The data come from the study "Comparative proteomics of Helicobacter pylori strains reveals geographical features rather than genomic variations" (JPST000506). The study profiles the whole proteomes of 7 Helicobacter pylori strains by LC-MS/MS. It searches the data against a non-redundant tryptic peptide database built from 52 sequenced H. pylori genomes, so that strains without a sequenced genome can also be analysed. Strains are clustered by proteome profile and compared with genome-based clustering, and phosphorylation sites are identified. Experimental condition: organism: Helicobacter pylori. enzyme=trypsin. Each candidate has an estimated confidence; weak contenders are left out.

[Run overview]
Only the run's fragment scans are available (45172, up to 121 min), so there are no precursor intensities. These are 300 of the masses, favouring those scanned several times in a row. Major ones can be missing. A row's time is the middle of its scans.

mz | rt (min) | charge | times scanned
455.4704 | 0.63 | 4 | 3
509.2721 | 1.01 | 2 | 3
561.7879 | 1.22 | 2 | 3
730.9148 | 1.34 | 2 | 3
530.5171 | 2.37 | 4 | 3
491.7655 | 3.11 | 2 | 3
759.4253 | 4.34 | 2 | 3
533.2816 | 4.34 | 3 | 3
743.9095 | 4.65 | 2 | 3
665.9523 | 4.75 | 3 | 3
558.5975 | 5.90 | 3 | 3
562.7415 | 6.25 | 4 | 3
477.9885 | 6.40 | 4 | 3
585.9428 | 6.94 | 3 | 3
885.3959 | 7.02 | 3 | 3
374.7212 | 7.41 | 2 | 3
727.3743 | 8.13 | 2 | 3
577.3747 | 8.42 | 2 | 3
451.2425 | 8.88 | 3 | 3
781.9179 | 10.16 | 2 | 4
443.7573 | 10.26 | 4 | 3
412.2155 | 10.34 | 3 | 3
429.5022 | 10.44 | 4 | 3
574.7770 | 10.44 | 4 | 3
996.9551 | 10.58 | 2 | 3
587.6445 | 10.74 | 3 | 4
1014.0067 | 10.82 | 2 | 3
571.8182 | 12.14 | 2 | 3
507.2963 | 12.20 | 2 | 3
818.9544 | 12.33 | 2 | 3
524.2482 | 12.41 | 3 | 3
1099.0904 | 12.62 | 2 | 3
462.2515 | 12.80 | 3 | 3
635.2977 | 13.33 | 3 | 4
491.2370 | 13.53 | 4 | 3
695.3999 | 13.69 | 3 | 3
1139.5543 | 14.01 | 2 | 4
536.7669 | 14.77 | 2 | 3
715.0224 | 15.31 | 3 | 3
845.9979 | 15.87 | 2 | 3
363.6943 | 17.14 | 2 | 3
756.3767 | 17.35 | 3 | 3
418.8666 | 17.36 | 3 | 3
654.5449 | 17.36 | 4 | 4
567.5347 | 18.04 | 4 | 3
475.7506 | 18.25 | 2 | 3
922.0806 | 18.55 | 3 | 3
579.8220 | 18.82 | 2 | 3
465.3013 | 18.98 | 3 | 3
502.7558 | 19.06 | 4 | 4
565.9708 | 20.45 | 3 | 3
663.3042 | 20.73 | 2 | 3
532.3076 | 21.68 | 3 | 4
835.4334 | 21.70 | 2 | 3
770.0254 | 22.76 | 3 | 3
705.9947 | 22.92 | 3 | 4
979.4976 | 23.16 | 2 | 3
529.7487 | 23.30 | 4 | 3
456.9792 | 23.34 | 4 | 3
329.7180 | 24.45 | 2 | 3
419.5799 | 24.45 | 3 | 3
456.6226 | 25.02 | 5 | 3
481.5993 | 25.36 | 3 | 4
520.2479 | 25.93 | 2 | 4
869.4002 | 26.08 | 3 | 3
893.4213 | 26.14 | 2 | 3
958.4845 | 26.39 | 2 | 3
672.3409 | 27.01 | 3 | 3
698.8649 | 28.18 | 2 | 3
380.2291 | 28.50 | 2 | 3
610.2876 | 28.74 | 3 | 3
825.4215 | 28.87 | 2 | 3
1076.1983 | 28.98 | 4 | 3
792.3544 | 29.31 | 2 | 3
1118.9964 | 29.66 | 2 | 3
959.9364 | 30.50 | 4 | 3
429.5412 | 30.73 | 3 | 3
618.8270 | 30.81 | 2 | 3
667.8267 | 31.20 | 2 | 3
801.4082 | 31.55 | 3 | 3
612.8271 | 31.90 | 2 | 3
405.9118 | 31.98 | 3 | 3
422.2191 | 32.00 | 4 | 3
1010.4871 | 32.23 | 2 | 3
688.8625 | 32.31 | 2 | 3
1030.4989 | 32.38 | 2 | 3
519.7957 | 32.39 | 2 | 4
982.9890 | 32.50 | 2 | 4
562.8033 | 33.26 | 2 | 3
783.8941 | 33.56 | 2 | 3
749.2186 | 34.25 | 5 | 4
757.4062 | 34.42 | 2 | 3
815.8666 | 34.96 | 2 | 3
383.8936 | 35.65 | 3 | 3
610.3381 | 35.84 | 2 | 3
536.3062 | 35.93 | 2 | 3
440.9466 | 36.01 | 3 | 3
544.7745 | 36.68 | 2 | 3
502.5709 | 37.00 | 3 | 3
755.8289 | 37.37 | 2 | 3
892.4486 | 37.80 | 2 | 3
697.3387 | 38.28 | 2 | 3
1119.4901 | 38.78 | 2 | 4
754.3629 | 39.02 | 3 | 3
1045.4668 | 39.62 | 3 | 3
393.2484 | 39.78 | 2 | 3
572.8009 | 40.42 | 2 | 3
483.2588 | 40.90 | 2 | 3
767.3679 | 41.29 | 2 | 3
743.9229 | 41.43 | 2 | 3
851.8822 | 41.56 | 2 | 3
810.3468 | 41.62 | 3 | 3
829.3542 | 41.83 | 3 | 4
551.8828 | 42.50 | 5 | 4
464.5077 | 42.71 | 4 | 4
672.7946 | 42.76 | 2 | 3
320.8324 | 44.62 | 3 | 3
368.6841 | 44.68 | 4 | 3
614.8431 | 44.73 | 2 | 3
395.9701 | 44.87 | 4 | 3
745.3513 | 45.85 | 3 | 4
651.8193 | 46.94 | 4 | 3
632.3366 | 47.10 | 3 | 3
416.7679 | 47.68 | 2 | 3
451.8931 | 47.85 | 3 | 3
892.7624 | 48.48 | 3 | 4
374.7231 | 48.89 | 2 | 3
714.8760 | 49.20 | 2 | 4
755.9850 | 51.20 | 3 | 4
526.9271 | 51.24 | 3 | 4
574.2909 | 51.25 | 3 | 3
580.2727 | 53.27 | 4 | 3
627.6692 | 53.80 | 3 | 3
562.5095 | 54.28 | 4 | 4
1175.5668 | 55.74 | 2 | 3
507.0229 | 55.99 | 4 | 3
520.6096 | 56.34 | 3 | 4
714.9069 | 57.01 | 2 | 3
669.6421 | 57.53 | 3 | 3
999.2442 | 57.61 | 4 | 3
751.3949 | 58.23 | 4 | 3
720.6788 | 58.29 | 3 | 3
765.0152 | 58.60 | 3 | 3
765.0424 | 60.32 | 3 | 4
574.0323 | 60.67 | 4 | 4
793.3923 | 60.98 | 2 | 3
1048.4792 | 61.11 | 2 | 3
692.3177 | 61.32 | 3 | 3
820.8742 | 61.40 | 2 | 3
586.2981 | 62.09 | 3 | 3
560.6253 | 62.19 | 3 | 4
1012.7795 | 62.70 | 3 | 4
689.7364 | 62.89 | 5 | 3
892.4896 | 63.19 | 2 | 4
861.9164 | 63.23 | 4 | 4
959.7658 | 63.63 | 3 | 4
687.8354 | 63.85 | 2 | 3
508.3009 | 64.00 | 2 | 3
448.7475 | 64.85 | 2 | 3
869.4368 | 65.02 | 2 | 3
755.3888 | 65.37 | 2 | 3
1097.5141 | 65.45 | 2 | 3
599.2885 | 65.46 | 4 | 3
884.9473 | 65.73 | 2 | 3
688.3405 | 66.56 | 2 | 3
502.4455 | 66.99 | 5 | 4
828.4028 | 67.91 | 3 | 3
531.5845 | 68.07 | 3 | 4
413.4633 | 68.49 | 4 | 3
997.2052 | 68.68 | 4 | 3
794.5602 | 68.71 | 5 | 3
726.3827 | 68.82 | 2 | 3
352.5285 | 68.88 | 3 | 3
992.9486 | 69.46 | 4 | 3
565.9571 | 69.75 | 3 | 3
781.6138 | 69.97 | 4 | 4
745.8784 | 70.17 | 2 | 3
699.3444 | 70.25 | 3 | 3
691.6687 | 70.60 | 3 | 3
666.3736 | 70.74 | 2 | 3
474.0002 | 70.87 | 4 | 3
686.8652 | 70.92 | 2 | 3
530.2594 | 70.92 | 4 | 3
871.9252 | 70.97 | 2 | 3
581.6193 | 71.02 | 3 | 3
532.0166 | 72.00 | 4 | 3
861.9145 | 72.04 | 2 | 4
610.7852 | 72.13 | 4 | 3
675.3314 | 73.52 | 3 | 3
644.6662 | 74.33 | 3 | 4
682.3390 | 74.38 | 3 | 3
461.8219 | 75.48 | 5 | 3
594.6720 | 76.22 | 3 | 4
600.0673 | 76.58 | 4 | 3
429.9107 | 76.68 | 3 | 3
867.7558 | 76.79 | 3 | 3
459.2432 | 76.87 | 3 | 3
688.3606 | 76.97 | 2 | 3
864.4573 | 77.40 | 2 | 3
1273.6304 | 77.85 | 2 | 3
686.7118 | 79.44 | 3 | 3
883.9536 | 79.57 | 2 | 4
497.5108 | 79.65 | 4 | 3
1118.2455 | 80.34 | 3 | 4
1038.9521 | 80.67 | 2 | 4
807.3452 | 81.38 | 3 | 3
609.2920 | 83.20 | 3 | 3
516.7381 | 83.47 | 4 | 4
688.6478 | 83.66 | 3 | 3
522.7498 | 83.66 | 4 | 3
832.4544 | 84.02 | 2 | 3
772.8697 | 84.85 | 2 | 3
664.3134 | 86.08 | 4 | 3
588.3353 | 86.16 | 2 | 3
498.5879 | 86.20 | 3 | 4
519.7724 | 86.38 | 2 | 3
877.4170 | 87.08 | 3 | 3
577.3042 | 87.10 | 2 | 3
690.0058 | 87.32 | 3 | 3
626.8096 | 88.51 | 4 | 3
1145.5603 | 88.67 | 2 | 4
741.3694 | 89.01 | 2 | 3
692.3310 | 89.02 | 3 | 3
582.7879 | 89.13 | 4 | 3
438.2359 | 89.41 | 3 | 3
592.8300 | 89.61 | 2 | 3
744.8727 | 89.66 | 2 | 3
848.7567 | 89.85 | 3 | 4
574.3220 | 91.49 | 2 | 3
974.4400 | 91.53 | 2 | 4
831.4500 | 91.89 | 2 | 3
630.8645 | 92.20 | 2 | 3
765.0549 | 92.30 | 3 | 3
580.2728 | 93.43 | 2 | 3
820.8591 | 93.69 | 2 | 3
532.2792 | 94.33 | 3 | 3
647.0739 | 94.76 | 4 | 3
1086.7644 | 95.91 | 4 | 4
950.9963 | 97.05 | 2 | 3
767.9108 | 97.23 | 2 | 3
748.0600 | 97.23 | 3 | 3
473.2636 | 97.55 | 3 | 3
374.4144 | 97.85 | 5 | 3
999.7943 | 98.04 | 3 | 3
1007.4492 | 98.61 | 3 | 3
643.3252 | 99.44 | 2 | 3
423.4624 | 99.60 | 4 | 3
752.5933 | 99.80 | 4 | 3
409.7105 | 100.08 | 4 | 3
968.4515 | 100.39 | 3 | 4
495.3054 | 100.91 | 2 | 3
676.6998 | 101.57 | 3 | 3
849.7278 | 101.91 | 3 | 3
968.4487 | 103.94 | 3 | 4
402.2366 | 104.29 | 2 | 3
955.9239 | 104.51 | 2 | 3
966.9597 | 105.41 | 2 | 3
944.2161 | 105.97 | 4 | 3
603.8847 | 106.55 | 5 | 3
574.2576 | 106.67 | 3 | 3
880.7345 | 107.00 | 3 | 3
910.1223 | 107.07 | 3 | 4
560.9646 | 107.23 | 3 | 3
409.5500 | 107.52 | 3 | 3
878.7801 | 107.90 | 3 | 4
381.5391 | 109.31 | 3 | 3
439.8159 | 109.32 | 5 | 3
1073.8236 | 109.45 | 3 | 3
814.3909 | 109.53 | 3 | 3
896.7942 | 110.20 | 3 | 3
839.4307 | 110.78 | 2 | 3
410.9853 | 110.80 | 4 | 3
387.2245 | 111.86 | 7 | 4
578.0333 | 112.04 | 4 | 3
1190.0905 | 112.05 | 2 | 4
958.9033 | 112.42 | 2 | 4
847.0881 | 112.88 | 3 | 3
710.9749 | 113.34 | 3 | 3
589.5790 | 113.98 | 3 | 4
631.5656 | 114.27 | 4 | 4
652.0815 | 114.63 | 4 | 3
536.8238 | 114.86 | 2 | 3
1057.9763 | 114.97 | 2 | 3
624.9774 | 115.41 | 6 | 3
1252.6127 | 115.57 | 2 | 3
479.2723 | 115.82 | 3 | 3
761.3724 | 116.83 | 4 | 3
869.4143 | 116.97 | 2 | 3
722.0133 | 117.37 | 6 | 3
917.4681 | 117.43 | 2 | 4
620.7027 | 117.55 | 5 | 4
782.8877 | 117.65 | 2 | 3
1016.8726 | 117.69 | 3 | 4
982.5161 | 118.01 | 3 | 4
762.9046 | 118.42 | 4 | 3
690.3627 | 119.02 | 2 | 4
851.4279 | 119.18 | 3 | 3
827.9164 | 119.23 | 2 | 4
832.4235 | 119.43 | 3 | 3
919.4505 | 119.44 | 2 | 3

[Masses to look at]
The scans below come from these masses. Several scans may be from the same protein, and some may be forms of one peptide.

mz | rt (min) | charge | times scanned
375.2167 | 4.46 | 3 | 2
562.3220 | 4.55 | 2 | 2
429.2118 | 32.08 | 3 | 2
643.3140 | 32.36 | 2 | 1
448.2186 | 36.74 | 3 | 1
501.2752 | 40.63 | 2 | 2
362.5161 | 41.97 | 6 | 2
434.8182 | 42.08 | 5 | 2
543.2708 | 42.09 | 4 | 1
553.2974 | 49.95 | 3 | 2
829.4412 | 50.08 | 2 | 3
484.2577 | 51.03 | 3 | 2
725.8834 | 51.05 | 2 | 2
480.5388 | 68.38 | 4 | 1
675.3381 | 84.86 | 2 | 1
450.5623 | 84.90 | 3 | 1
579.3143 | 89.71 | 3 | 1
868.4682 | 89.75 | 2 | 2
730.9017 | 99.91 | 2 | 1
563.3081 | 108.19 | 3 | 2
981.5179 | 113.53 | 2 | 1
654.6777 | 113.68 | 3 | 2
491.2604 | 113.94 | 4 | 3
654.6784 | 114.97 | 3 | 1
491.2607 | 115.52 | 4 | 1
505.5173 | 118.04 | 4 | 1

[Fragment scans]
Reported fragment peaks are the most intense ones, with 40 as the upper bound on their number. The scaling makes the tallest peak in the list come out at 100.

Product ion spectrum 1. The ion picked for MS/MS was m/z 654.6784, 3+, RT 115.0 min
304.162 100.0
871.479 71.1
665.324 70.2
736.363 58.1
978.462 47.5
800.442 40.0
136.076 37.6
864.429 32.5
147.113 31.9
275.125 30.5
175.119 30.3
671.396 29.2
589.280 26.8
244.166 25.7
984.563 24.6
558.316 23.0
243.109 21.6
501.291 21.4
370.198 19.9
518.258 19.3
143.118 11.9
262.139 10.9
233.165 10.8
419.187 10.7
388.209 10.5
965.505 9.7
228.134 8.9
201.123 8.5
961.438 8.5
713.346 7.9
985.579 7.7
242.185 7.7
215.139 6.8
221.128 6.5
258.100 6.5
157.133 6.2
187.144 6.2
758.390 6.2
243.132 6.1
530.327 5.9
Shortlist:
* HHLIGLEAINQAFVDER - 0.99
What each peak is: y1+ (175.119), internal-LE-CO (215.139), internal-IN (228.134), internal-NQ (243.109), internal-LE (243.132), b2+ (275.125), y2+ (304.162), b3-H2O+ (370.198), b3+ (388.209), y3+ (419.187), b4+ (501.291), y4+ (518.258), b5+ (558.316), y5+ (665.324), b6+ (671.396), y6+ (736.363), b7+ (800.442), y7+ (864.429), b8+ (871.479), y8-NH3+ (961.438), y8+ (978.462), b9+ (984.563)

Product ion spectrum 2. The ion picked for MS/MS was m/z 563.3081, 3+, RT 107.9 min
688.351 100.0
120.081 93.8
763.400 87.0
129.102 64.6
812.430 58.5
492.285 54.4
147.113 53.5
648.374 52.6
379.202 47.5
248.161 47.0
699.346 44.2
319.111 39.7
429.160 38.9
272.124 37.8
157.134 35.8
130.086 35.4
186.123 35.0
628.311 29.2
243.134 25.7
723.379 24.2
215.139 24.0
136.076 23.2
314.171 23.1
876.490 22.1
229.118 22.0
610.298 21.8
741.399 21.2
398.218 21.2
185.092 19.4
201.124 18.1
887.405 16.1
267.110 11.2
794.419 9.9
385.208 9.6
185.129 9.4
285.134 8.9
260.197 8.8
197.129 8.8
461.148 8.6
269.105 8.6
Shortlist:
* IFHETLALDGVIMTK - 0.99
What each peak is: Imm-F (120.081), y1-H2O+ (129.102), y1-NH3+ (130.086), y1+ (147.113), internal-LA-CO (157.134), internal-LA (185.129), internal-TL-H2O (197.129), internal-LD-CO (201.124), internal-TL (215.139), internal-LD (229.118), y2+ (248.161), internal-HE (267.110), internal-DGV (272.124), internal-FH (285.134), y3+ (379.202), internal-LDGV (385.208), b3+ (398.218), y4+ (492.285), b5-H2O+ (610.298), b5+ (628.311), y6+ (648.374), b6-H2O+ (723.379), b6+ (741.399), y7+ (763.400), b7-H2O+ (794.419), b7+ (812.430), y8+ (876.490)

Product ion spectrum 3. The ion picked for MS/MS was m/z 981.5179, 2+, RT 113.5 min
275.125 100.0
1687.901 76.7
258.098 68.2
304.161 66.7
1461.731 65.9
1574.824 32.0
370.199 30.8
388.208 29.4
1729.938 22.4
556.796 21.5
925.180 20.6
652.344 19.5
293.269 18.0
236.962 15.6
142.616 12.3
The same neutral mass as scan 1, in a different charge state. Recurring here: that scan's b2+, b3+ and y2+.
Shortlist:
* HHLIGLEAINQAFVDER - 0.90
What each peak is: b2+ (275.125), y2+ (304.161), b3-H2O+ (370.199), b3+ (388.208), y13+ (1461.731), y14+ (1574.824), y15+ (1687.901)

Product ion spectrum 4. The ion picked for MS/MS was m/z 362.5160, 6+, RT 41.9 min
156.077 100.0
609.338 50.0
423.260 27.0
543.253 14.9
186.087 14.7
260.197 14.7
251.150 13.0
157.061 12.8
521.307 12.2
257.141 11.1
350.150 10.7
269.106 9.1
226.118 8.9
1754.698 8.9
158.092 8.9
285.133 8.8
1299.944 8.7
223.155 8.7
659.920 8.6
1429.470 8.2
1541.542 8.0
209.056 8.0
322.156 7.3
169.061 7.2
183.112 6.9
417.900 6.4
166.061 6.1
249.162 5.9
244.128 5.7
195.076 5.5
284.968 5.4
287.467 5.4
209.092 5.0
Shortlist:
* NAGQEVMHLHFHILSGDKH - 0.60
What each peak is: y1+ (156.077), a2+ (158.092), b2-NH3+ (169.061), b2+ (186.087), y7+++ (257.141), y5+ (543.253)

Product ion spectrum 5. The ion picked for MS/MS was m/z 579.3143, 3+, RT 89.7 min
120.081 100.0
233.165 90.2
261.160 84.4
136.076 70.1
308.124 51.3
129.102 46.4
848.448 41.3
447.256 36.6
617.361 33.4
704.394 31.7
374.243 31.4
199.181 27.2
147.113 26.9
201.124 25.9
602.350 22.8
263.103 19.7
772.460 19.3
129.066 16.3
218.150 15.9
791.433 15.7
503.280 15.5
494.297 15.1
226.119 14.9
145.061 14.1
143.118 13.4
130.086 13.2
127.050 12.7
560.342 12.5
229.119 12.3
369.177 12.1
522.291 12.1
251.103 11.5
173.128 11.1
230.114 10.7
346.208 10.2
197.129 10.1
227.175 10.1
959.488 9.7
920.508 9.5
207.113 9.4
Shortlist:
* FLILDGTQGSSGLTQAK - 0.99
What each peak is: Imm-F (120.081), internal-GS-H2O (127.050), y1-H2O+ (129.102), y1-NH3+ (130.086), internal-GS (145.061), y1+ (147.113), internal-LI-CO (199.181), y2-NH3+ (201.124), y2+ (218.150), internal-LI (227.175), internal-LD (229.119), internal-TQ (230.114), a2+ (233.165), b2+ (261.160), y3+ (346.208), b3+ (374.243), y4+ (447.256), y5+ (560.342), b5+ (602.350), y6+ (617.361), y7+ (704.394), y8+ (791.433), y9+ (848.448), y10-NH3+ (959.488)

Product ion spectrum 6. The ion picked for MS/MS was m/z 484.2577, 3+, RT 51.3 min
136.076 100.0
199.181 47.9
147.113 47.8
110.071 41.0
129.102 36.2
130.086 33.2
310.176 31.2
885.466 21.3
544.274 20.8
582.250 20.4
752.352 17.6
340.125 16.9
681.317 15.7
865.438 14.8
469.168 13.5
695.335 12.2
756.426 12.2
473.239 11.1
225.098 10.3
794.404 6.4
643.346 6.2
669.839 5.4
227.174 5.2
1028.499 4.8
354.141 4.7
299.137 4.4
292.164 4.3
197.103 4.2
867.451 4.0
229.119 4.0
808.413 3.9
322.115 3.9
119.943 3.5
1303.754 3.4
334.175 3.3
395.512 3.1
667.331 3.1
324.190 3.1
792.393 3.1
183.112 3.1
Shortlist:
* ILDSHELVAYYK - 0.99
What each peak is: Imm-H (110.071), y1-H2O+ (129.102), y1-NH3+ (130.086), Imm-Y (136.076), y1+ (147.113), internal-SH-CO (197.103), a2+ (199.181), internal-SH (225.098), b2+ (227.174), internal-LD (229.119), y2-H2O+ (292.164), y2+ (310.176), internal-DSH-H2O (322.115), b3-H2O+ (324.190), internal-VAY (334.175), internal-DSH (340.125), internal-SHE (354.141), internal-DSHE (469.168), y3+ (473.239), y4+ (544.274), y5+ (643.346), b6+ (695.335), y6+ (756.426), b7+ (808.413), y7-H2O+ (867.451), y7+ (885.466)

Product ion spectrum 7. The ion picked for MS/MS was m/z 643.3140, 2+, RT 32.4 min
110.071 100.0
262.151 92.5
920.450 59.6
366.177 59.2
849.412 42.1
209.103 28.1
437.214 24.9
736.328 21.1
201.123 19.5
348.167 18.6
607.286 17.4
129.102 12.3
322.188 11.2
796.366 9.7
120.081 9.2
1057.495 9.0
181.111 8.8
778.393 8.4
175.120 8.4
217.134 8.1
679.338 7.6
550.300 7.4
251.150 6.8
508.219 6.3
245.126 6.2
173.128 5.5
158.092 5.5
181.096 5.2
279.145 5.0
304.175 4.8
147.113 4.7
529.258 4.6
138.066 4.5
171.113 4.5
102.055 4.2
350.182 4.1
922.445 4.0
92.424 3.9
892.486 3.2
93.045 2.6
Shortlist:
* DIHALEVMDSR - 0.99
What each peak is: Imm-E (102.055), Imm-H (110.071), y1-NH3+ (158.092), y1+ (175.120), a2+ (201.123), internal-HA (209.103), y2-NH3+ (245.126), internal-IH (251.150), y2+ (262.151), internal-IHA (322.188), b3-H2O+ (348.167), b3+ (366.177), b4+ (437.214), y4+ (508.219), y9++ (529.258), b5+ (550.300), y5+ (607.286), b6+ (679.338), y6+ (736.328), y7+ (849.412), y8+ (920.450)

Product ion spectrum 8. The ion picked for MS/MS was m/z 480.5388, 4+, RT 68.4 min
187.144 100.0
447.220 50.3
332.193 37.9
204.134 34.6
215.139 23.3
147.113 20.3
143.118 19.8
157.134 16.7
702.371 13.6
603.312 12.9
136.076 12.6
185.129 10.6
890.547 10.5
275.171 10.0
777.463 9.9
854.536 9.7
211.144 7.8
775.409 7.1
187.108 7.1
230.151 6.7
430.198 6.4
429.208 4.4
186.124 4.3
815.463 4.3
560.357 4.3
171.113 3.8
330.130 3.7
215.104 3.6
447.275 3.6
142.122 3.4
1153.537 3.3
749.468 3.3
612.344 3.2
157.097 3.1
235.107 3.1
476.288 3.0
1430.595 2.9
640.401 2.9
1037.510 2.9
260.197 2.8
Shortlist:
* TITTKPLVHLIVGVN[Deamidated]GAGK - 0.99
What each peak is: y1+ (147.113), internal-VG (157.097), y2-H2O+ (186.124), y2-NH3+ (187.108), a2+ (187.144), y2+ (204.134), internal-PL (211.144), internal-VN[Deamidated] (215.104), b2+ (215.139), internal-TK (230.151), y3+ (275.171), y4+ (332.193), y5-NH3+ (430.198), y5+ (447.220), internal-PLVH (447.275), internal-PLVHL (560.357), y7+ (603.312), y9+ (815.463), b8+ (854.536)

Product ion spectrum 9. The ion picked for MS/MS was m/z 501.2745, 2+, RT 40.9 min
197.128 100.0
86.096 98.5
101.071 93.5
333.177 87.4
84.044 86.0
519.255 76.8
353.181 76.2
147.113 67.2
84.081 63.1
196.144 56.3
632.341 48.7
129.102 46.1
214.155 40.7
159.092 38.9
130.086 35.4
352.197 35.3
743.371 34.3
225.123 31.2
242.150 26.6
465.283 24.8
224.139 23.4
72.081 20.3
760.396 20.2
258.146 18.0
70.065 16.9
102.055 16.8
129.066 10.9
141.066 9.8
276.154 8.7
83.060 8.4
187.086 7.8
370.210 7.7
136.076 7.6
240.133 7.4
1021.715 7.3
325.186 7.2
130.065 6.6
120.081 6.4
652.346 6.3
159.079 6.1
Shortlist:
* QLQLWGEK - 0.99
What each peak is: Imm-E-H2O (84.044), Imm-K-NH3 (84.081), Imm-L/I (86.096), a1+ (101.071), Imm-E (102.055), y1-H2O+ (129.102), y1-NH3+ (130.086), y1+ (147.113), Imm-W (159.092), a2+ (214.155), b2-H2O+ (224.139), b2-NH3+ (225.123), b2+ (242.150), y2-H2O+ (258.146), y2+ (276.154), y3+ (333.177), b3-H2O+ (352.197), b3-NH3+ (353.181), b3+ (370.210), b4-H2O+ (465.283), y4+ (519.255), y5+ (632.341), b5-NH3+ (652.346), y6-NH3+ (743.371), y6+ (760.396)

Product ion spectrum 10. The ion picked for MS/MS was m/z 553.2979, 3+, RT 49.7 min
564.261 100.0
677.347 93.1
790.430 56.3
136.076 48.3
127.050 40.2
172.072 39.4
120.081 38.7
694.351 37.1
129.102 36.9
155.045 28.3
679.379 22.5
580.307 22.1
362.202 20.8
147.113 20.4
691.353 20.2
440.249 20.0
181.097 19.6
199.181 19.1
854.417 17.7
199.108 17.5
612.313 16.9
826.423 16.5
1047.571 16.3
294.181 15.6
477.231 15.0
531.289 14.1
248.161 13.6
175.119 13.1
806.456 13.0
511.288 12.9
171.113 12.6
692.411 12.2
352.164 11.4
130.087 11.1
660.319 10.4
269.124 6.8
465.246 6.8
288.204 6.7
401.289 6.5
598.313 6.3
Shortlist:
* GNPTIQASVILSDNTK - 0.99
What each peak is: y1-H2O+ (129.102), y1-NH3+ (130.087), y1+ (147.113), b2-NH3+ (155.045), internal-PT-CO (171.113), b2+ (172.072), internal-PT-H2O (181.097), internal-PT (199.108), y2+ (248.161), b3+ (269.124), b4-H2O+ (352.164), y3+ (362.202), internal-PTIQ (440.249), b5-H2O+ (465.246), y4+ (477.231), internal-PTIQA (511.288), y5+ (564.261), y6-NH3+ (660.319), y6+ (677.347), y7+ (790.430), y10+ (1047.571)

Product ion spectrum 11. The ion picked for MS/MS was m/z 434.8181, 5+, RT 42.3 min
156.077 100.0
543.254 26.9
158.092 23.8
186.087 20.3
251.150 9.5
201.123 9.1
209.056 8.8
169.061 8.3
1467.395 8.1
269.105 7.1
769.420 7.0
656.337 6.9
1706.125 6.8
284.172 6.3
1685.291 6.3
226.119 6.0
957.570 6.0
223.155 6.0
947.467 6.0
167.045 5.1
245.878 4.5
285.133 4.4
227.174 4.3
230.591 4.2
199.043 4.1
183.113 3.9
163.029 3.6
Shortlist:
* NAGQEVMHLHFHILSGDKH - 0.90
What each peak is: y1+ (156.077), a2+ (158.092), b2-NH3+ (169.061), internal-LS-H2O (183.113), b2+ (186.087), internal-LS (201.123), internal-HL-CO (223.155), internal-IL (227.174), internal-HL (251.150), internal-MH (269.105), y2+ (284.172), internal-HF (285.133), y5+ (543.254), y6+ (656.337), y7+ (769.420)

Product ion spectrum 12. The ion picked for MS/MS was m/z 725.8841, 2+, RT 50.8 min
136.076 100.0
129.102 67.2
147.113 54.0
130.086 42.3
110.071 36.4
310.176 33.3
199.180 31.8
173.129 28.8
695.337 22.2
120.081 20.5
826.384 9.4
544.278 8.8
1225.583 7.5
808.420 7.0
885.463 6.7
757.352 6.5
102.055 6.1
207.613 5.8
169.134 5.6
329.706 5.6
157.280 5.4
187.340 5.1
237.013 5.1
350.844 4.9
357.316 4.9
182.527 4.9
Same neutral mass as scan 6, at another charge. The peaks in common include that scan's b6+, b7+, y1+, y2+ and y4+.
Shortlist:
* ILDSHELVAYYK - 0.99
What each peak is: Imm-E (102.055), Imm-H (110.071), y1-H2O+ (129.102), y1-NH3+ (130.086), Imm-Y (136.076), y1+ (147.113), a2+ (199.180), y2+ (310.176), y4+ (544.278), b6+ (695.337), b7+ (808.420)

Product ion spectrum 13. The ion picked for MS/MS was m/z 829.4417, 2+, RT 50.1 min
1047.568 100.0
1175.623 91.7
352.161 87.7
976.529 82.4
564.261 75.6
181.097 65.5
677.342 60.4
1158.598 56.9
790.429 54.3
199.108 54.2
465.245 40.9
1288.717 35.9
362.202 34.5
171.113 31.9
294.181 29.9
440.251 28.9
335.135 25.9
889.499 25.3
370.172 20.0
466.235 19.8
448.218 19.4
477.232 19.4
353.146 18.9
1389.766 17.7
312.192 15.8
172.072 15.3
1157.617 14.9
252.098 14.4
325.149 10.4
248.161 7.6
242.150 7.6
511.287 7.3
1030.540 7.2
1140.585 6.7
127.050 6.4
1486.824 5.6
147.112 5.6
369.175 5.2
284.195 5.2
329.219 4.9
Same neutral mass as scan 10, in a different charge state and at about the same time. Shared peaks include scan 10's y1+, y2+, y3+, y4+, y5+, y6+, y7+ and y10+.
Shortlist:
* GNPTIQASVILSDNTK - 0.99
What each peak is: y1+ (147.112), internal-PT-CO (171.113), b2+ (172.072), internal-PT-H2O (181.097), internal-PT (199.108), internal-IQ (242.150), y2+ (248.161), b3-NH3+ (252.098), internal-PTI-H2O (294.181), internal-PTI (312.192), b4-H2O+ (352.161), b4-NH3+ (353.146), y3+ (362.202), b4+ (370.172), internal-PTIQ (440.251), b5-H2O+ (465.245), b5-NH3+ (466.235), y4+ (477.232), internal-PTIQA (511.287), y5+ (564.261), y6+ (677.342), y7+ (790.429), y8+ (889.499), y9+ (976.529), y10-NH3+ (1030.540), y10+ (1047.568), y11-H2O+ (1157.617), y11-NH3+ (1158.598), y11+ (1175.623), y12+ (1288.717), y13+ (1389.766), y14+ (1486.824)

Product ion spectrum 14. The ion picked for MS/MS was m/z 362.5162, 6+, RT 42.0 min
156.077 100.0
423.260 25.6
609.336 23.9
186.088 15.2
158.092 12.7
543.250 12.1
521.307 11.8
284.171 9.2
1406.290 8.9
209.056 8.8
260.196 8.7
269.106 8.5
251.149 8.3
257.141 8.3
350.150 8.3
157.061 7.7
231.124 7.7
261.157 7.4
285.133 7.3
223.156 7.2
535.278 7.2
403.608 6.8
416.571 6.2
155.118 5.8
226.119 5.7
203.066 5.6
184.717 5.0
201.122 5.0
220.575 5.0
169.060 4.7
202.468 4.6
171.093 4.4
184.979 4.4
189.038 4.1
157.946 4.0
Same neutral mass as scan 11, in a different charge state and at about the same time. The peaks in common include scan 11's b2+, y1+, y2+ and y5+.
Shortlist:
* NAGQEVMHLHFHILSGDKH - 0.90
What each peak is: y1+ (156.077), a2+ (158.092), b2-NH3+ (169.060), b2+ (186.088), internal-LS (201.122), internal-HL-CO (223.156), internal-HL (251.149), y7+++ (257.141), internal-MH (269.106), y2+ (284.171), internal-HF (285.133), internal-HLHF (535.278), y5+ (543.250)

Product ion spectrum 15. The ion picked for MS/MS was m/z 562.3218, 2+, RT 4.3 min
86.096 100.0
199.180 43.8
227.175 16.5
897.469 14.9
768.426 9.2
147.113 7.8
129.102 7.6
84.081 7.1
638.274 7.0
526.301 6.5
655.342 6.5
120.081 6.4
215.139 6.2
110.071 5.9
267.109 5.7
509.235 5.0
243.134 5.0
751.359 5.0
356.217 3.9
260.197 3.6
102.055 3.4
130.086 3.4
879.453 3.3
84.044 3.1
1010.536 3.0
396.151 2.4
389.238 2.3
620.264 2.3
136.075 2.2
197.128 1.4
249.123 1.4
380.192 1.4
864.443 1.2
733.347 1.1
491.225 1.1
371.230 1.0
Shortlist:
* LLEIEHELK - 0.99
What each peak is: Imm-E-H2O (84.044), Imm-K-NH3 (84.081), Imm-L/I (86.096), Imm-E (102.055), Imm-H (110.071), y1-H2O+ (129.102), y1-NH3+ (130.086), y1+ (147.113), a2+ (199.180), internal-LE-CO (215.139), b2+ (227.175), internal-LE (243.134), y2+ (260.197), internal-EH (267.109), b3+ (356.217), y3-H2O+ (371.230), internal-IEH (380.192), y3+ (389.238), internal-EHE (396.151), internal-EIEH (509.235), y4+ (526.301), y5+ (655.342), y6+ (768.426), b7+ (864.443), y7-H2O+ (879.453), y7+ (897.469)

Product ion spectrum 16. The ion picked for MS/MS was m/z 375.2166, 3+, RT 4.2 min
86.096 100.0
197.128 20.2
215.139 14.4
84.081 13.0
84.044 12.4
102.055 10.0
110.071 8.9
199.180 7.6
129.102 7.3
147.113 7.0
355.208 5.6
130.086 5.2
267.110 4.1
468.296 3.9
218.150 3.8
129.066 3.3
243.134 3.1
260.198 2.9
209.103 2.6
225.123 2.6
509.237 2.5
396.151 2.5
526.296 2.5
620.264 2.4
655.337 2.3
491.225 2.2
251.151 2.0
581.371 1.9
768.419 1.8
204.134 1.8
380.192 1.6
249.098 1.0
Same neutral mass as scan 15, in a different charge state and at about the same time. Shared peaks include that scan's y1+, y2+, y4+, y5+ and y6+.
Shortlist:
* LLEIEHELK - 0.98
What each peak is: Imm-E-H2O (84.044), Imm-K-NH3 (84.081), Imm-L/I (86.096), Imm-E (102.055), Imm-H (110.071), y1-H2O+ (129.102), y1-NH3+ (130.086), y1+ (147.113), a2+ (199.180), internal-LE-CO (215.139), internal-LE-H2O (225.123), internal-LE (243.134), internal-EH-H2O (249.098), y2+ (260.198), internal-EH (267.110), internal-IEH (380.192), internal-EHE (396.151), internal-EIEH (509.237), y4+ (526.296), y5+ (655.337), y6+ (768.419)

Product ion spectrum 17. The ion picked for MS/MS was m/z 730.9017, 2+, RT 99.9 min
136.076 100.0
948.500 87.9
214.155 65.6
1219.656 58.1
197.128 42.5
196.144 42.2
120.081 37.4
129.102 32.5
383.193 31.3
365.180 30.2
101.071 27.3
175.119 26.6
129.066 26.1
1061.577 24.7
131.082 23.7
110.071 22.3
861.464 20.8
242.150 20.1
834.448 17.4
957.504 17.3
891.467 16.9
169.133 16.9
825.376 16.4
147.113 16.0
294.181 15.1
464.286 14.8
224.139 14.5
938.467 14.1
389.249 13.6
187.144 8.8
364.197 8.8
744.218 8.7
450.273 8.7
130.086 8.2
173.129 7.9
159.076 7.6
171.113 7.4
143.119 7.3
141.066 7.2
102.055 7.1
Shortlist:
* QIGTISETLETIR - 0.99
What each peak is: a1+ (101.071), Imm-E (102.055), y1+ (175.119), a2+ (214.155), b2-H2O+ (224.139), b2+ (242.150), b4-NH3+ (383.193), y3+ (389.249), y7+ (861.464), y8+ (948.500), y9+ (1061.577), y11+ (1219.656)

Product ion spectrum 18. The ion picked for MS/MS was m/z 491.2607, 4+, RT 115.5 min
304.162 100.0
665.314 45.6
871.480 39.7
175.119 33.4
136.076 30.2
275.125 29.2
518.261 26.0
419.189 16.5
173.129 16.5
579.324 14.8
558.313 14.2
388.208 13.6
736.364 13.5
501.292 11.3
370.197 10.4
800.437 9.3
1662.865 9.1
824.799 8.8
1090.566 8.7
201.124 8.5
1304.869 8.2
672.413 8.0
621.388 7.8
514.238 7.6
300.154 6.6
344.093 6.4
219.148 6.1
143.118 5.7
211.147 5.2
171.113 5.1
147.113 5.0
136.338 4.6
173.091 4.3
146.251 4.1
The same neutral mass as scan 1, in a different charge state. Recurring here: scan 1's b7+, b8+, y1+, y2+, y3+, y4+, y5+ and y6+.
Shortlist:
* HHLIGLEAINQAFVDER - 0.99
What each peak is: internal-IG-CO (143.118), internal-IG (171.113), y1+ (175.119), b2+ (275.125), internal-GLE (300.154), y2+ (304.162), b3-H2O+ (370.197), b3+ (388.208), y3+ (419.189), b4+ (501.292), y4+ (518.261), b5+ (558.313), y5+ (665.314), y6+ (736.364), b7+ (800.437), b8+ (871.480)

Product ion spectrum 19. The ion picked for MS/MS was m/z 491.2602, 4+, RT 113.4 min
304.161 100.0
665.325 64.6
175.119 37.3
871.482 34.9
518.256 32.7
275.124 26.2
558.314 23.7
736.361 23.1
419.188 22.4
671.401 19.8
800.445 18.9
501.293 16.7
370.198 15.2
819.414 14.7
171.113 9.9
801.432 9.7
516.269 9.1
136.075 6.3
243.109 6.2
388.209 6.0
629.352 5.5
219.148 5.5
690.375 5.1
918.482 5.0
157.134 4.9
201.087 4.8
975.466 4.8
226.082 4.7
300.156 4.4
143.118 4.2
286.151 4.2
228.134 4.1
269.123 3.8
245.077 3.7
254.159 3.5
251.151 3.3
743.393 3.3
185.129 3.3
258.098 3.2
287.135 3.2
The same neutral mass as scan 1, in a different charge state, but 2 min earlier. Recurring here: scan 1's b7+, b8+, y1+, y2+, y3+, y4+, y5+ and y6+.
Shortlist:
* HHLIGLEAINQAFVDER - 0.99
What each peak is: internal-IG-CO (143.118), internal-AI-CO (157.134), internal-IG (171.113), y1+ (175.119), internal-AI (185.129), internal-EA (201.087), internal-IN (228.134), internal-NQ (243.109), internal-DE (245.077), b4++ (251.151), b2+ (275.124), y2-H2O+ (286.151), y2-NH3+ (287.135), internal-GLE (300.156), y2+ (304.161), b3-H2O+ (370.198), b3+ (388.209), y3+ (419.188), b4+ (501.293), y4+ (518.256), b5+ (558.314), y5+ (665.325), b6+ (671.401), y6+ (736.361), b7+ (800.445), b8+ (871.482)
Probably co-isolated: RPHAIDEVFIGSC[Carbamidomethyl]MTNIGHFR, charge 5, m/z 492.24; its peaks: b2+ (254.159), y4+ (516.269), y5+ (629.352), y6+ (743.393), b7+ (819.414), b8+ (918.482)

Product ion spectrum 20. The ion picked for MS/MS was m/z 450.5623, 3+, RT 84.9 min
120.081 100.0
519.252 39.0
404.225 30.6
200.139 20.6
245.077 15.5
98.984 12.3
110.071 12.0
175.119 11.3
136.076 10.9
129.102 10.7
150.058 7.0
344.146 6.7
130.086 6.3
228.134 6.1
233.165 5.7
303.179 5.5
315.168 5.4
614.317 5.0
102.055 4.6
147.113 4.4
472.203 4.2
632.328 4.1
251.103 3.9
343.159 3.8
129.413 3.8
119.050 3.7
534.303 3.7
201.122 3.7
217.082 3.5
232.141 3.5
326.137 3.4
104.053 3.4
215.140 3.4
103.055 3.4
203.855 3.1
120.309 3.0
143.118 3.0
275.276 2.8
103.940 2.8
Shortlist:
* NIDEVFIDTAGR - 0.99
What each peak is: Imm-E (102.055), Imm-F (120.081), y1+ (175.119), a2+ (200.139), internal-DT (217.082), b2+ (228.134), y2+ (232.141), internal-DE (245.077), y3+ (303.179), a3+ (315.168), b3-NH3+ (326.137), b3+ (343.159), internal-DEV (344.146), y4+ (404.225), b4+ (472.203), y5+ (519.252)

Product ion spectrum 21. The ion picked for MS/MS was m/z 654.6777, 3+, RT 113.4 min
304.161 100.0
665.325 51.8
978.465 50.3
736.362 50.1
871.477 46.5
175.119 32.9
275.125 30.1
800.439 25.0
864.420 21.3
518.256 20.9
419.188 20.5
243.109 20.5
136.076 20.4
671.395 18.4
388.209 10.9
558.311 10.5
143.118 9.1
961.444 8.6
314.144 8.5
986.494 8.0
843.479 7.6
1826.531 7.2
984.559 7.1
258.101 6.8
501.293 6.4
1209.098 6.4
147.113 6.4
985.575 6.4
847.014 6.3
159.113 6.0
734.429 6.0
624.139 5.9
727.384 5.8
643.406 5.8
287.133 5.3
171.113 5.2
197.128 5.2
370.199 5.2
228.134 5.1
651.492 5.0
Same neutral mass as scan 19, at another charge and at about the same time. Shared peaks include scan 19's b7+, b8+, y1+, y2+, y3+, y4+, y5+ and y6+.
Shortlist:
* HHLIGLEAINQAFVDER - 0.99
What each peak is: internal-IG-CO (143.118), internal-IG (171.113), y1+ (175.119), internal-IN (228.134), internal-NQ (243.109), b2+ (275.125), y2-NH3+ (287.133), y2+ (304.161), internal-NQA (314.144), b3-H2O+ (370.199), b3+ (388.209), y3+ (419.188), b4+ (501.293), y4+ (518.256), b5+ (558.311), a6+ (643.406), y5+ (665.325), b6+ (671.395), y6+ (736.362), b7+ (800.439), a8+ (843.479), y7+ (864.420), b8+ (871.477), y8-NH3+ (961.444), y8+ (978.465), b9+ (984.559)

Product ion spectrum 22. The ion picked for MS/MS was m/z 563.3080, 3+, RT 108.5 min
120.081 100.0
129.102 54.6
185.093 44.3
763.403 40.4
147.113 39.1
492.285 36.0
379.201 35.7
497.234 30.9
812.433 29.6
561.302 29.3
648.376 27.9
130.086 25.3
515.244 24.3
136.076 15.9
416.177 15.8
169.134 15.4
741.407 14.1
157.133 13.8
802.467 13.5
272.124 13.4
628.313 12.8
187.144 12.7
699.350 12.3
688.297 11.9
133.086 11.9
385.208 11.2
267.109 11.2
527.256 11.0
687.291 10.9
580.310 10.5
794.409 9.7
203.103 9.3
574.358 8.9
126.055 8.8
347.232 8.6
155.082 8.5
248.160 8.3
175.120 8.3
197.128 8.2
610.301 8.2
Same precursor as scan 2. Recurring here: scan 2's b5+, b7+, y1+, y2+, y3+, y4+, y6+ and y7+.
Shortlist:
* IFHETLALDGVIMTK - 0.99
What each peak is: Imm-F (120.081), y1-H2O+ (129.102), y1-NH3+ (130.086), y1+ (147.113), y2+ (248.160), internal-HE (267.109), internal-DGV (272.124), y3+ (379.201), internal-LDGV (385.208), y4+ (492.285), b4+ (527.256), b5-H2O+ (610.301), b5+ (628.313), y6+ (648.376), y7+ (763.403), b7+ (812.433)

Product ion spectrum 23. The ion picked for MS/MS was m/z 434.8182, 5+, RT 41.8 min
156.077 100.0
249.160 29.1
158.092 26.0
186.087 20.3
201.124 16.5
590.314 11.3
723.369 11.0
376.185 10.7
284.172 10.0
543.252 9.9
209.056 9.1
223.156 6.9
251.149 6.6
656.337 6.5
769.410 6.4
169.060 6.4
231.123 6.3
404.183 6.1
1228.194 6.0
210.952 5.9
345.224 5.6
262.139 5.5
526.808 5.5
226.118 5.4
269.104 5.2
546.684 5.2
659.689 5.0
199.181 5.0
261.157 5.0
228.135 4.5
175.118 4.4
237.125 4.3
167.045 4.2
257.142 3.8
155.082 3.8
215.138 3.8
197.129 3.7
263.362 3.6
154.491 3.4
Same precursor as scan 11. Recurring here: that scan's b2+, y1+, y2+, y5+ and y6+.
Shortlist:
* NAGQEVMHLHFHILSGDKH - 0.90
What each peak is: y1+ (156.077), a2+ (158.092), b2-NH3+ (169.060), b2+ (186.087), internal-LS (201.124), internal-HL-CO (223.156), internal-HL (251.149), y7+++ (257.142), y2+ (284.172), y5+ (543.252), y6+ (656.337)

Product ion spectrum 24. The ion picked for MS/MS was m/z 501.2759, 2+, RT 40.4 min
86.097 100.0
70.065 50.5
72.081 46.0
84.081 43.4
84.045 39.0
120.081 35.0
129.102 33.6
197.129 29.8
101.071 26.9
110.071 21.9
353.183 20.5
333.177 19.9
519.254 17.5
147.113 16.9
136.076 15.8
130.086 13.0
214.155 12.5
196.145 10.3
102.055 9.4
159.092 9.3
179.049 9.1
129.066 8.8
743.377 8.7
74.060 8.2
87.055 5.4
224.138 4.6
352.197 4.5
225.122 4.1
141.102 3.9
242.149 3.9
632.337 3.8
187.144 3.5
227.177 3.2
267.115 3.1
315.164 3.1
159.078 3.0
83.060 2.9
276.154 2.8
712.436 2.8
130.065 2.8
The same precursor as scan 9. The peaks in common include that scan's b2+, y1+, y2+, y3+, y4+ and y5+.
Shortlist:
* QLQLWGEK - 0.99
What each peak is: Imm-E-H2O (84.045), Imm-K-NH3 (84.081), Imm-L/I (86.097), a1+ (101.071), Imm-E (102.055), y1-H2O+ (129.102), y1-NH3+ (130.086), y1+ (147.113), Imm-W (159.092), a2+ (214.155), b2-H2O+ (224.138), b2-NH3+ (225.122), b2+ (242.149), y2+ (276.154), y3-H2O+ (315.164), y3+ (333.177), b3-H2O+ (352.197), b3-NH3+ (353.183), y4+ (519.254), y5+ (632.337), y6-NH3+ (743.377)

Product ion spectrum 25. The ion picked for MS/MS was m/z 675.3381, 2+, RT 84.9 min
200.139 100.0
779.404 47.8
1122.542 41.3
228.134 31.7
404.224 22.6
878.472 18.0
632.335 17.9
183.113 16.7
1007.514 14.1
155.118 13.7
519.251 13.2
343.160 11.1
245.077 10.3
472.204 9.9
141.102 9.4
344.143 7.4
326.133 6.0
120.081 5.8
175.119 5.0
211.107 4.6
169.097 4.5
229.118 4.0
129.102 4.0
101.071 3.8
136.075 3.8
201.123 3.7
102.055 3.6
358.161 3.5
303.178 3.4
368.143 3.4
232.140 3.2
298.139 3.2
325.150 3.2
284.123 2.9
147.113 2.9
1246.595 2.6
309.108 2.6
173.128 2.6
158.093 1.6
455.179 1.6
The same neutral mass as scan 20, at another charge and at about the same time. Shared peaks include scan 20's b2+, b3+, b4+, y1+, y2+, y3+, y4+ and y5+.
Shortlist:
* NIDEVFIDTAGR - 0.99
What each peak is: Imm-E (102.055), Imm-F (120.081), y1-NH3+ (158.093), y1+ (175.119), a2+ (200.139), internal-ID-CO (201.123), b2-NH3+ (211.107), b2+ (228.134), internal-ID (229.118), y2+ (232.140), internal-DE (245.077), y3+ (303.178), b3-H2O+ (325.150), b3-NH3+ (326.133), b3+ (343.160), internal-DEV (344.143), internal-IDE (358.161), y4+ (404.224), b4-NH3+ (455.179), b4+ (472.204), y5+ (519.251), y6+ (632.335), y7+ (779.404), y8+ (878.472), y9+ (1007.514), y10+ (1122.542)

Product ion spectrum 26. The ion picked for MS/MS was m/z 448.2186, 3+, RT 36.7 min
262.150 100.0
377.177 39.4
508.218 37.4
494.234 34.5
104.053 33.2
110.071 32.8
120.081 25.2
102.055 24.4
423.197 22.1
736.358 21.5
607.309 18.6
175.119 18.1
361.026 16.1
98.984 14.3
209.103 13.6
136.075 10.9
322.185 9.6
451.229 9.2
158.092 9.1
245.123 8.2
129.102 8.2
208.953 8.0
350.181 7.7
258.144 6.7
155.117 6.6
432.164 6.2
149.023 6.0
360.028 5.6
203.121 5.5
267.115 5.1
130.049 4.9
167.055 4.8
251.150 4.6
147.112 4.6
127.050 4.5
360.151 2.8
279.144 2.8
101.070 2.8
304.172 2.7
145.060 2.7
Shortlist:
* [Carbamidomethyl]-DIHALEVMDSR - 0.40
* DIH[Carbamidomethyl]ALEVMDSR - 0.25
* D[Carbamidomethyl]IHALEVMDSR - 0.05
What each peak is for the first candidate: Imm-E (102.055), Imm-M (104.053), Imm-H (110.071), a1+ (145.060), y1-NH3+ (158.092), y1+ (175.119), internal-HA (209.103), y2-NH3+ (245.123), internal-IH (251.150), a2+ (258.144), y2+ (262.150), internal-IHA (322.185), y3-NH3+ (360.151), y3+ (377.177), b3+ (423.197), internal-HALE (451.229), b4+ (494.234), y4+ (508.218), b6+ (736.358)

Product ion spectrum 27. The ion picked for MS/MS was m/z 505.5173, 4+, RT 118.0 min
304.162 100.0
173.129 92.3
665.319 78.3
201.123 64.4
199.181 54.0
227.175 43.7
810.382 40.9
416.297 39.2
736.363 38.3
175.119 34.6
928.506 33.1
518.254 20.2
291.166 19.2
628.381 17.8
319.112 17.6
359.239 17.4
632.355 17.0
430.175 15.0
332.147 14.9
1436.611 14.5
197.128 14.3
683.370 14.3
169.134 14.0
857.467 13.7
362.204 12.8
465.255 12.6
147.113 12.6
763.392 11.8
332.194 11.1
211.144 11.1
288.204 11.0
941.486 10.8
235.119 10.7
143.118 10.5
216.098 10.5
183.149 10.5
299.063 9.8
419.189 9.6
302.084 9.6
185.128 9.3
Shortlist:
* [Carbamidomethyl]-HHLIGLEAINQAFVDER - 0.35
* HH[Carbamidomethyl]LIGLEAINQAFVDER - 0.20
* H[Carbamidomethyl]HLIGLEAINQAFVDER - 0.20
What each peak is for the first candidate: y1+ (175.119), y2+ (304.162), b2+ (332.147), y3+ (419.189), y4+ (518.254), y5+ (665.319), y6+ (736.363), b7+ (857.467), b8+ (928.506)

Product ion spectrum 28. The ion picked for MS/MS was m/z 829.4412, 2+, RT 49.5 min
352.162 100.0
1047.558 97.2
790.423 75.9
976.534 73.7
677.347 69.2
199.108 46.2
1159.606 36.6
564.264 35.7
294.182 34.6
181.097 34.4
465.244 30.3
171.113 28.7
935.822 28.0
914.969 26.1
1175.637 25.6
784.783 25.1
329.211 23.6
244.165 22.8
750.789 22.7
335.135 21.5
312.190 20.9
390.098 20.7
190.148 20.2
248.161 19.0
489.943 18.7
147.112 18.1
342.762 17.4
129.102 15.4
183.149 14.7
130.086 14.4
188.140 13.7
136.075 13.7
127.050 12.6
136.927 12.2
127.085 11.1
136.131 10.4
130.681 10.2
Same precursor as scan 13. Shared peaks include that scan's y1+, y2+, y5+, y6+, y7+, y9+, y10+ and y11+.
Shortlist:
* GNPTIQASVILSDNTK - 0.99
What each peak is: y1-H2O+ (129.102), y1-NH3+ (130.086), y1+ (147.112), internal-PT-CO (171.113), internal-PT-H2O (181.097), internal-PT (199.108), y2+ (248.161), internal-PTI-H2O (294.182), internal-PTI (312.190), b4-H2O+ (352.162), b5-H2O+ (465.244), y5+ (564.264), y6+ (677.347), y7+ (790.423), y9+ (976.534), y10+ (1047.558), y11+ (1175.637)

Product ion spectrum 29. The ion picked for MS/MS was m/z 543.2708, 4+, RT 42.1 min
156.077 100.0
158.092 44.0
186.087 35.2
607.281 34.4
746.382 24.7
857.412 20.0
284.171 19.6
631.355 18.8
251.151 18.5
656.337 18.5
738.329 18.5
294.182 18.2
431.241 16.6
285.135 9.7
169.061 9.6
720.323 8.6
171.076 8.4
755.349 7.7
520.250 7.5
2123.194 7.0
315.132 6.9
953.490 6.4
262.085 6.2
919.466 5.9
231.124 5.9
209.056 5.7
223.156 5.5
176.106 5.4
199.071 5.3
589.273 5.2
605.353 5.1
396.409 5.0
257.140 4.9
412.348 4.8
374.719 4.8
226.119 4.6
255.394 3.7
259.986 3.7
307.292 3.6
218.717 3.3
Same neutral mass as scan 11, in a different charge state and at about the same time. Shared peaks include scan 11's b2+, y1+, y2+ and y6+.
Shortlist:
* NAGQEVMHLHFHILSGDKH - 0.90
What each peak is: y1+ (156.077), a2+ (158.092), b2-NH3+ (169.061), b2+ (186.087), internal-HL-CO (223.156), internal-HL (251.151), internal-HF-CO (257.140), y2+ (284.171), internal-HF (285.135), internal-GQE (315.132), y6+ (656.337)

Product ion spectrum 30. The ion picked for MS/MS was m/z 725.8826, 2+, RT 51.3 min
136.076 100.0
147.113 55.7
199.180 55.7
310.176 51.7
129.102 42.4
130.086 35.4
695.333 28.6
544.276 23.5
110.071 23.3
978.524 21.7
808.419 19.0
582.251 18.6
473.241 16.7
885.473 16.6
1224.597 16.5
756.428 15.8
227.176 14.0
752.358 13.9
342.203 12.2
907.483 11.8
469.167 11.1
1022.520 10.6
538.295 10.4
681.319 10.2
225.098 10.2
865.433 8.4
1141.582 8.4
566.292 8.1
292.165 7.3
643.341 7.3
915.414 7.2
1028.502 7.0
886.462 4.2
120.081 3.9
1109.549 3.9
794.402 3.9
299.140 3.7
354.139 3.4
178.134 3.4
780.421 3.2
Same neutral mass as scan 6, at another charge and at about the same time. The peaks in common include that scan's b7+, y1+, y2+, y3+, y4+, y5+, y6+ and y7+.
Shortlist:
* ILDSHELVAYYK - 0.99
What each peak is: Imm-H (110.071), y1-H2O+ (129.102), y1-NH3+ (130.086), Imm-Y (136.076), y1+ (147.113), a2+ (199.180), internal-SH (225.098), b2+ (227.176), y2-H2O+ (292.165), y2+ (310.176), b3+ (342.203), internal-SHE (354.139), internal-DSHE (469.167), y3+ (473.241), a5+ (538.295), y4+ (544.276), b5+ (566.292), y5+ (643.341), b6+ (695.333), y6+ (756.428), a7+ (780.421), b7+ (808.419), y7+ (885.473), b8+ (907.483), b9+ (978.524), y8+ (1022.520), y9+ (1109.549), b10+ (1141.582), y10+ (1224.597)

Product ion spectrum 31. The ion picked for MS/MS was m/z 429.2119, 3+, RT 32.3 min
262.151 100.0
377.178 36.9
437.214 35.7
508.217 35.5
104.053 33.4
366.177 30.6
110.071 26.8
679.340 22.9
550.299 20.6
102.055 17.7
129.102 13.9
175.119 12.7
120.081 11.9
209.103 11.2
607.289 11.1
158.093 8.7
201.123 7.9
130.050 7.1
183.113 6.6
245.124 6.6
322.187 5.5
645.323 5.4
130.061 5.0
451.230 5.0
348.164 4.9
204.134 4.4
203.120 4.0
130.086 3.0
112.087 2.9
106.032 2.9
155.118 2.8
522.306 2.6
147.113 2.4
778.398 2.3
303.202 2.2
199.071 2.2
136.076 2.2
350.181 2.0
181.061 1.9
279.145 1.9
The same neutral mass as scan 7, in a different charge state and at about the same time. Recurring here: scan 7's b3+, b4+, b5+, b6+, y1+, y2+, y4+ and y5+.
Shortlist:
* DIHALEVMDSR - 0.99
What each peak is: Imm-E (102.055), Imm-M (104.053), Imm-H (110.071), Imm-R-NH3 (112.087), y1-NH3+ (158.093), y1+ (175.119), a2+ (201.123), internal-HA (209.103), y2-NH3+ (245.124), y2+ (262.151), internal-IHA (322.187), b3-H2O+ (348.164), b3+ (366.177), y3+ (377.178), b4+ (437.214), internal-HALE (451.230), y4+ (508.217), a5+ (522.306), b5+ (550.299), y5+ (607.289), b6+ (679.340)

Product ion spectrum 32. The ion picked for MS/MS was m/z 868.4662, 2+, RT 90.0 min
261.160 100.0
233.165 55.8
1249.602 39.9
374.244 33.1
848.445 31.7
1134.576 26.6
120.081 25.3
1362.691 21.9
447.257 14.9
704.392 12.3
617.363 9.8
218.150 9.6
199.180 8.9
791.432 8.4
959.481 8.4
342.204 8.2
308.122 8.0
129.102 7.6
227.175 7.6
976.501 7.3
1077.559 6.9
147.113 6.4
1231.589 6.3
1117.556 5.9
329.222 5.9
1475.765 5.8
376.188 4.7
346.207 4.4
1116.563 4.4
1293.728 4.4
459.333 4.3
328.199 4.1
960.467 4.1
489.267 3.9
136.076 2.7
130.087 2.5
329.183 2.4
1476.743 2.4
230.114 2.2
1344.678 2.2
The same neutral mass as scan 5, in a different charge state and at about the same time. The peaks in common include scan 5's y1+, y2+, y3+, y4+, y6+, y7+, y8+ and y9+.
Shortlist:
* FLILDGTQGSSGLTQAK - 0.99
What each peak is: Imm-F (120.081), y1-H2O+ (129.102), y1-NH3+ (130.087), y1+ (147.113), internal-LI-CO (199.180), y2+ (218.150), internal-LI (227.175), internal-TQ (230.114), a2+ (233.165), b2+ (261.160), y3-H2O+ (328.199), y3-NH3+ (329.183), internal-ILD (342.204), y3+ (346.207), b3+ (374.244), y4+ (447.257), y6+ (617.363), y7+ (704.392), y8+ (791.432), y9+ (848.445), y10-NH3+ (959.481), y10+ (976.501), y11+ (1077.559), y12-H2O+ (1116.563), y12-NH3+ (1117.556), y12+ (1134.576), y13-H2O+ (1231.589), y13+ (1249.602), y14-H2O+ (1344.678), y14+ (1362.691), y15+ (1475.765)

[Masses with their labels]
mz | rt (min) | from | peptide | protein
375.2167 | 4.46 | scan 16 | LLEIEHELK | eno
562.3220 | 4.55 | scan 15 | LLEIEHELK | eno
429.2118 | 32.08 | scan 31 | DIHALEVMDSR | eno
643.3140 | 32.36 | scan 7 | DIHALEVMDSR | eno
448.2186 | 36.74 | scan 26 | [Carbamidomethyl]-DIHALEVMDSR (only a guess) | eno, if the peptide is right
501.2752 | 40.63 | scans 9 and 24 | QLQLWGEK | ftsY
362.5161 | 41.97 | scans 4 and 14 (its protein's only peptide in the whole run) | NAGQEVMHLHFHILSGDKH | HP_0404 (rests on one peptide)
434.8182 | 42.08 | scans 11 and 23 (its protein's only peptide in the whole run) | NAGQEVMHLHFHILSGDKH | HP_0404 (rests on one peptide)
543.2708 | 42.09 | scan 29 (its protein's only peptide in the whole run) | NAGQEVMHLHFHILSGDKH | HP_0404 (rests on one peptide)
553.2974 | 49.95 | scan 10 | GNPTIQASVILSDNTK | a variant or close relative of eno
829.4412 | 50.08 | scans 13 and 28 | GNPTIQASVILSDNTK | a variant or close relative of eno
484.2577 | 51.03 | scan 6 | ILDSHELVAYYK | eno
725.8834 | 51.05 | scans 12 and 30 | ILDSHELVAYYK | eno
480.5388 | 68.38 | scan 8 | TITTKPLVHLIVGVN[Deamidated]GAGK | ftsY
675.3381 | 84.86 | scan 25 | NIDEVFIDTAGR | ftsY
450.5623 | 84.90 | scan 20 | NIDEVFIDTAGR | ftsY
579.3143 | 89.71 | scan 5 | FLILDGTQGSSGLTQAK | ftsY
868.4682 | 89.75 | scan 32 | FLILDGTQGSSGLTQAK | ftsY
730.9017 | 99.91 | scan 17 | QIGTISETLETIR | eno
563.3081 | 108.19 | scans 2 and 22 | IFHETLALDGVIMTK | ftsY
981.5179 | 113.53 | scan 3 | HHLIGLEAINQAFVDER | eno
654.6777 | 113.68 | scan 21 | HHLIGLEAINQAFVDER | eno
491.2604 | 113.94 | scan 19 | HHLIGLEAINQAFVDER | eno
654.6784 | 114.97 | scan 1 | HHLIGLEAINQAFVDER | eno
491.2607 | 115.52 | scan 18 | HHLIGLEAINQAFVDER | eno
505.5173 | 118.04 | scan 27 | [Carbamidomethyl]-HHLIGLEAINQAFVDER (only a guess) | eno, if the peptide is right

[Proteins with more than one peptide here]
- Scans 1, 3, 6, 7, 10, 12, 13, 15, 16, 17, 18, 19, 21, 28, 30 and 31: 6 peptides of Enolase (eno, P48285) or of its close relatives. Scans 26 and 27 may belong here too.
- Scans 2, 5, 8, 9, 20, 22, 24, 25 and 32: 5 peptides of Signal recognition particle receptor FtsY (ftsY, Q9ZL80). These scans cover residues 81-99, 132-139, 168-179 and 209-240 of its 293 residues.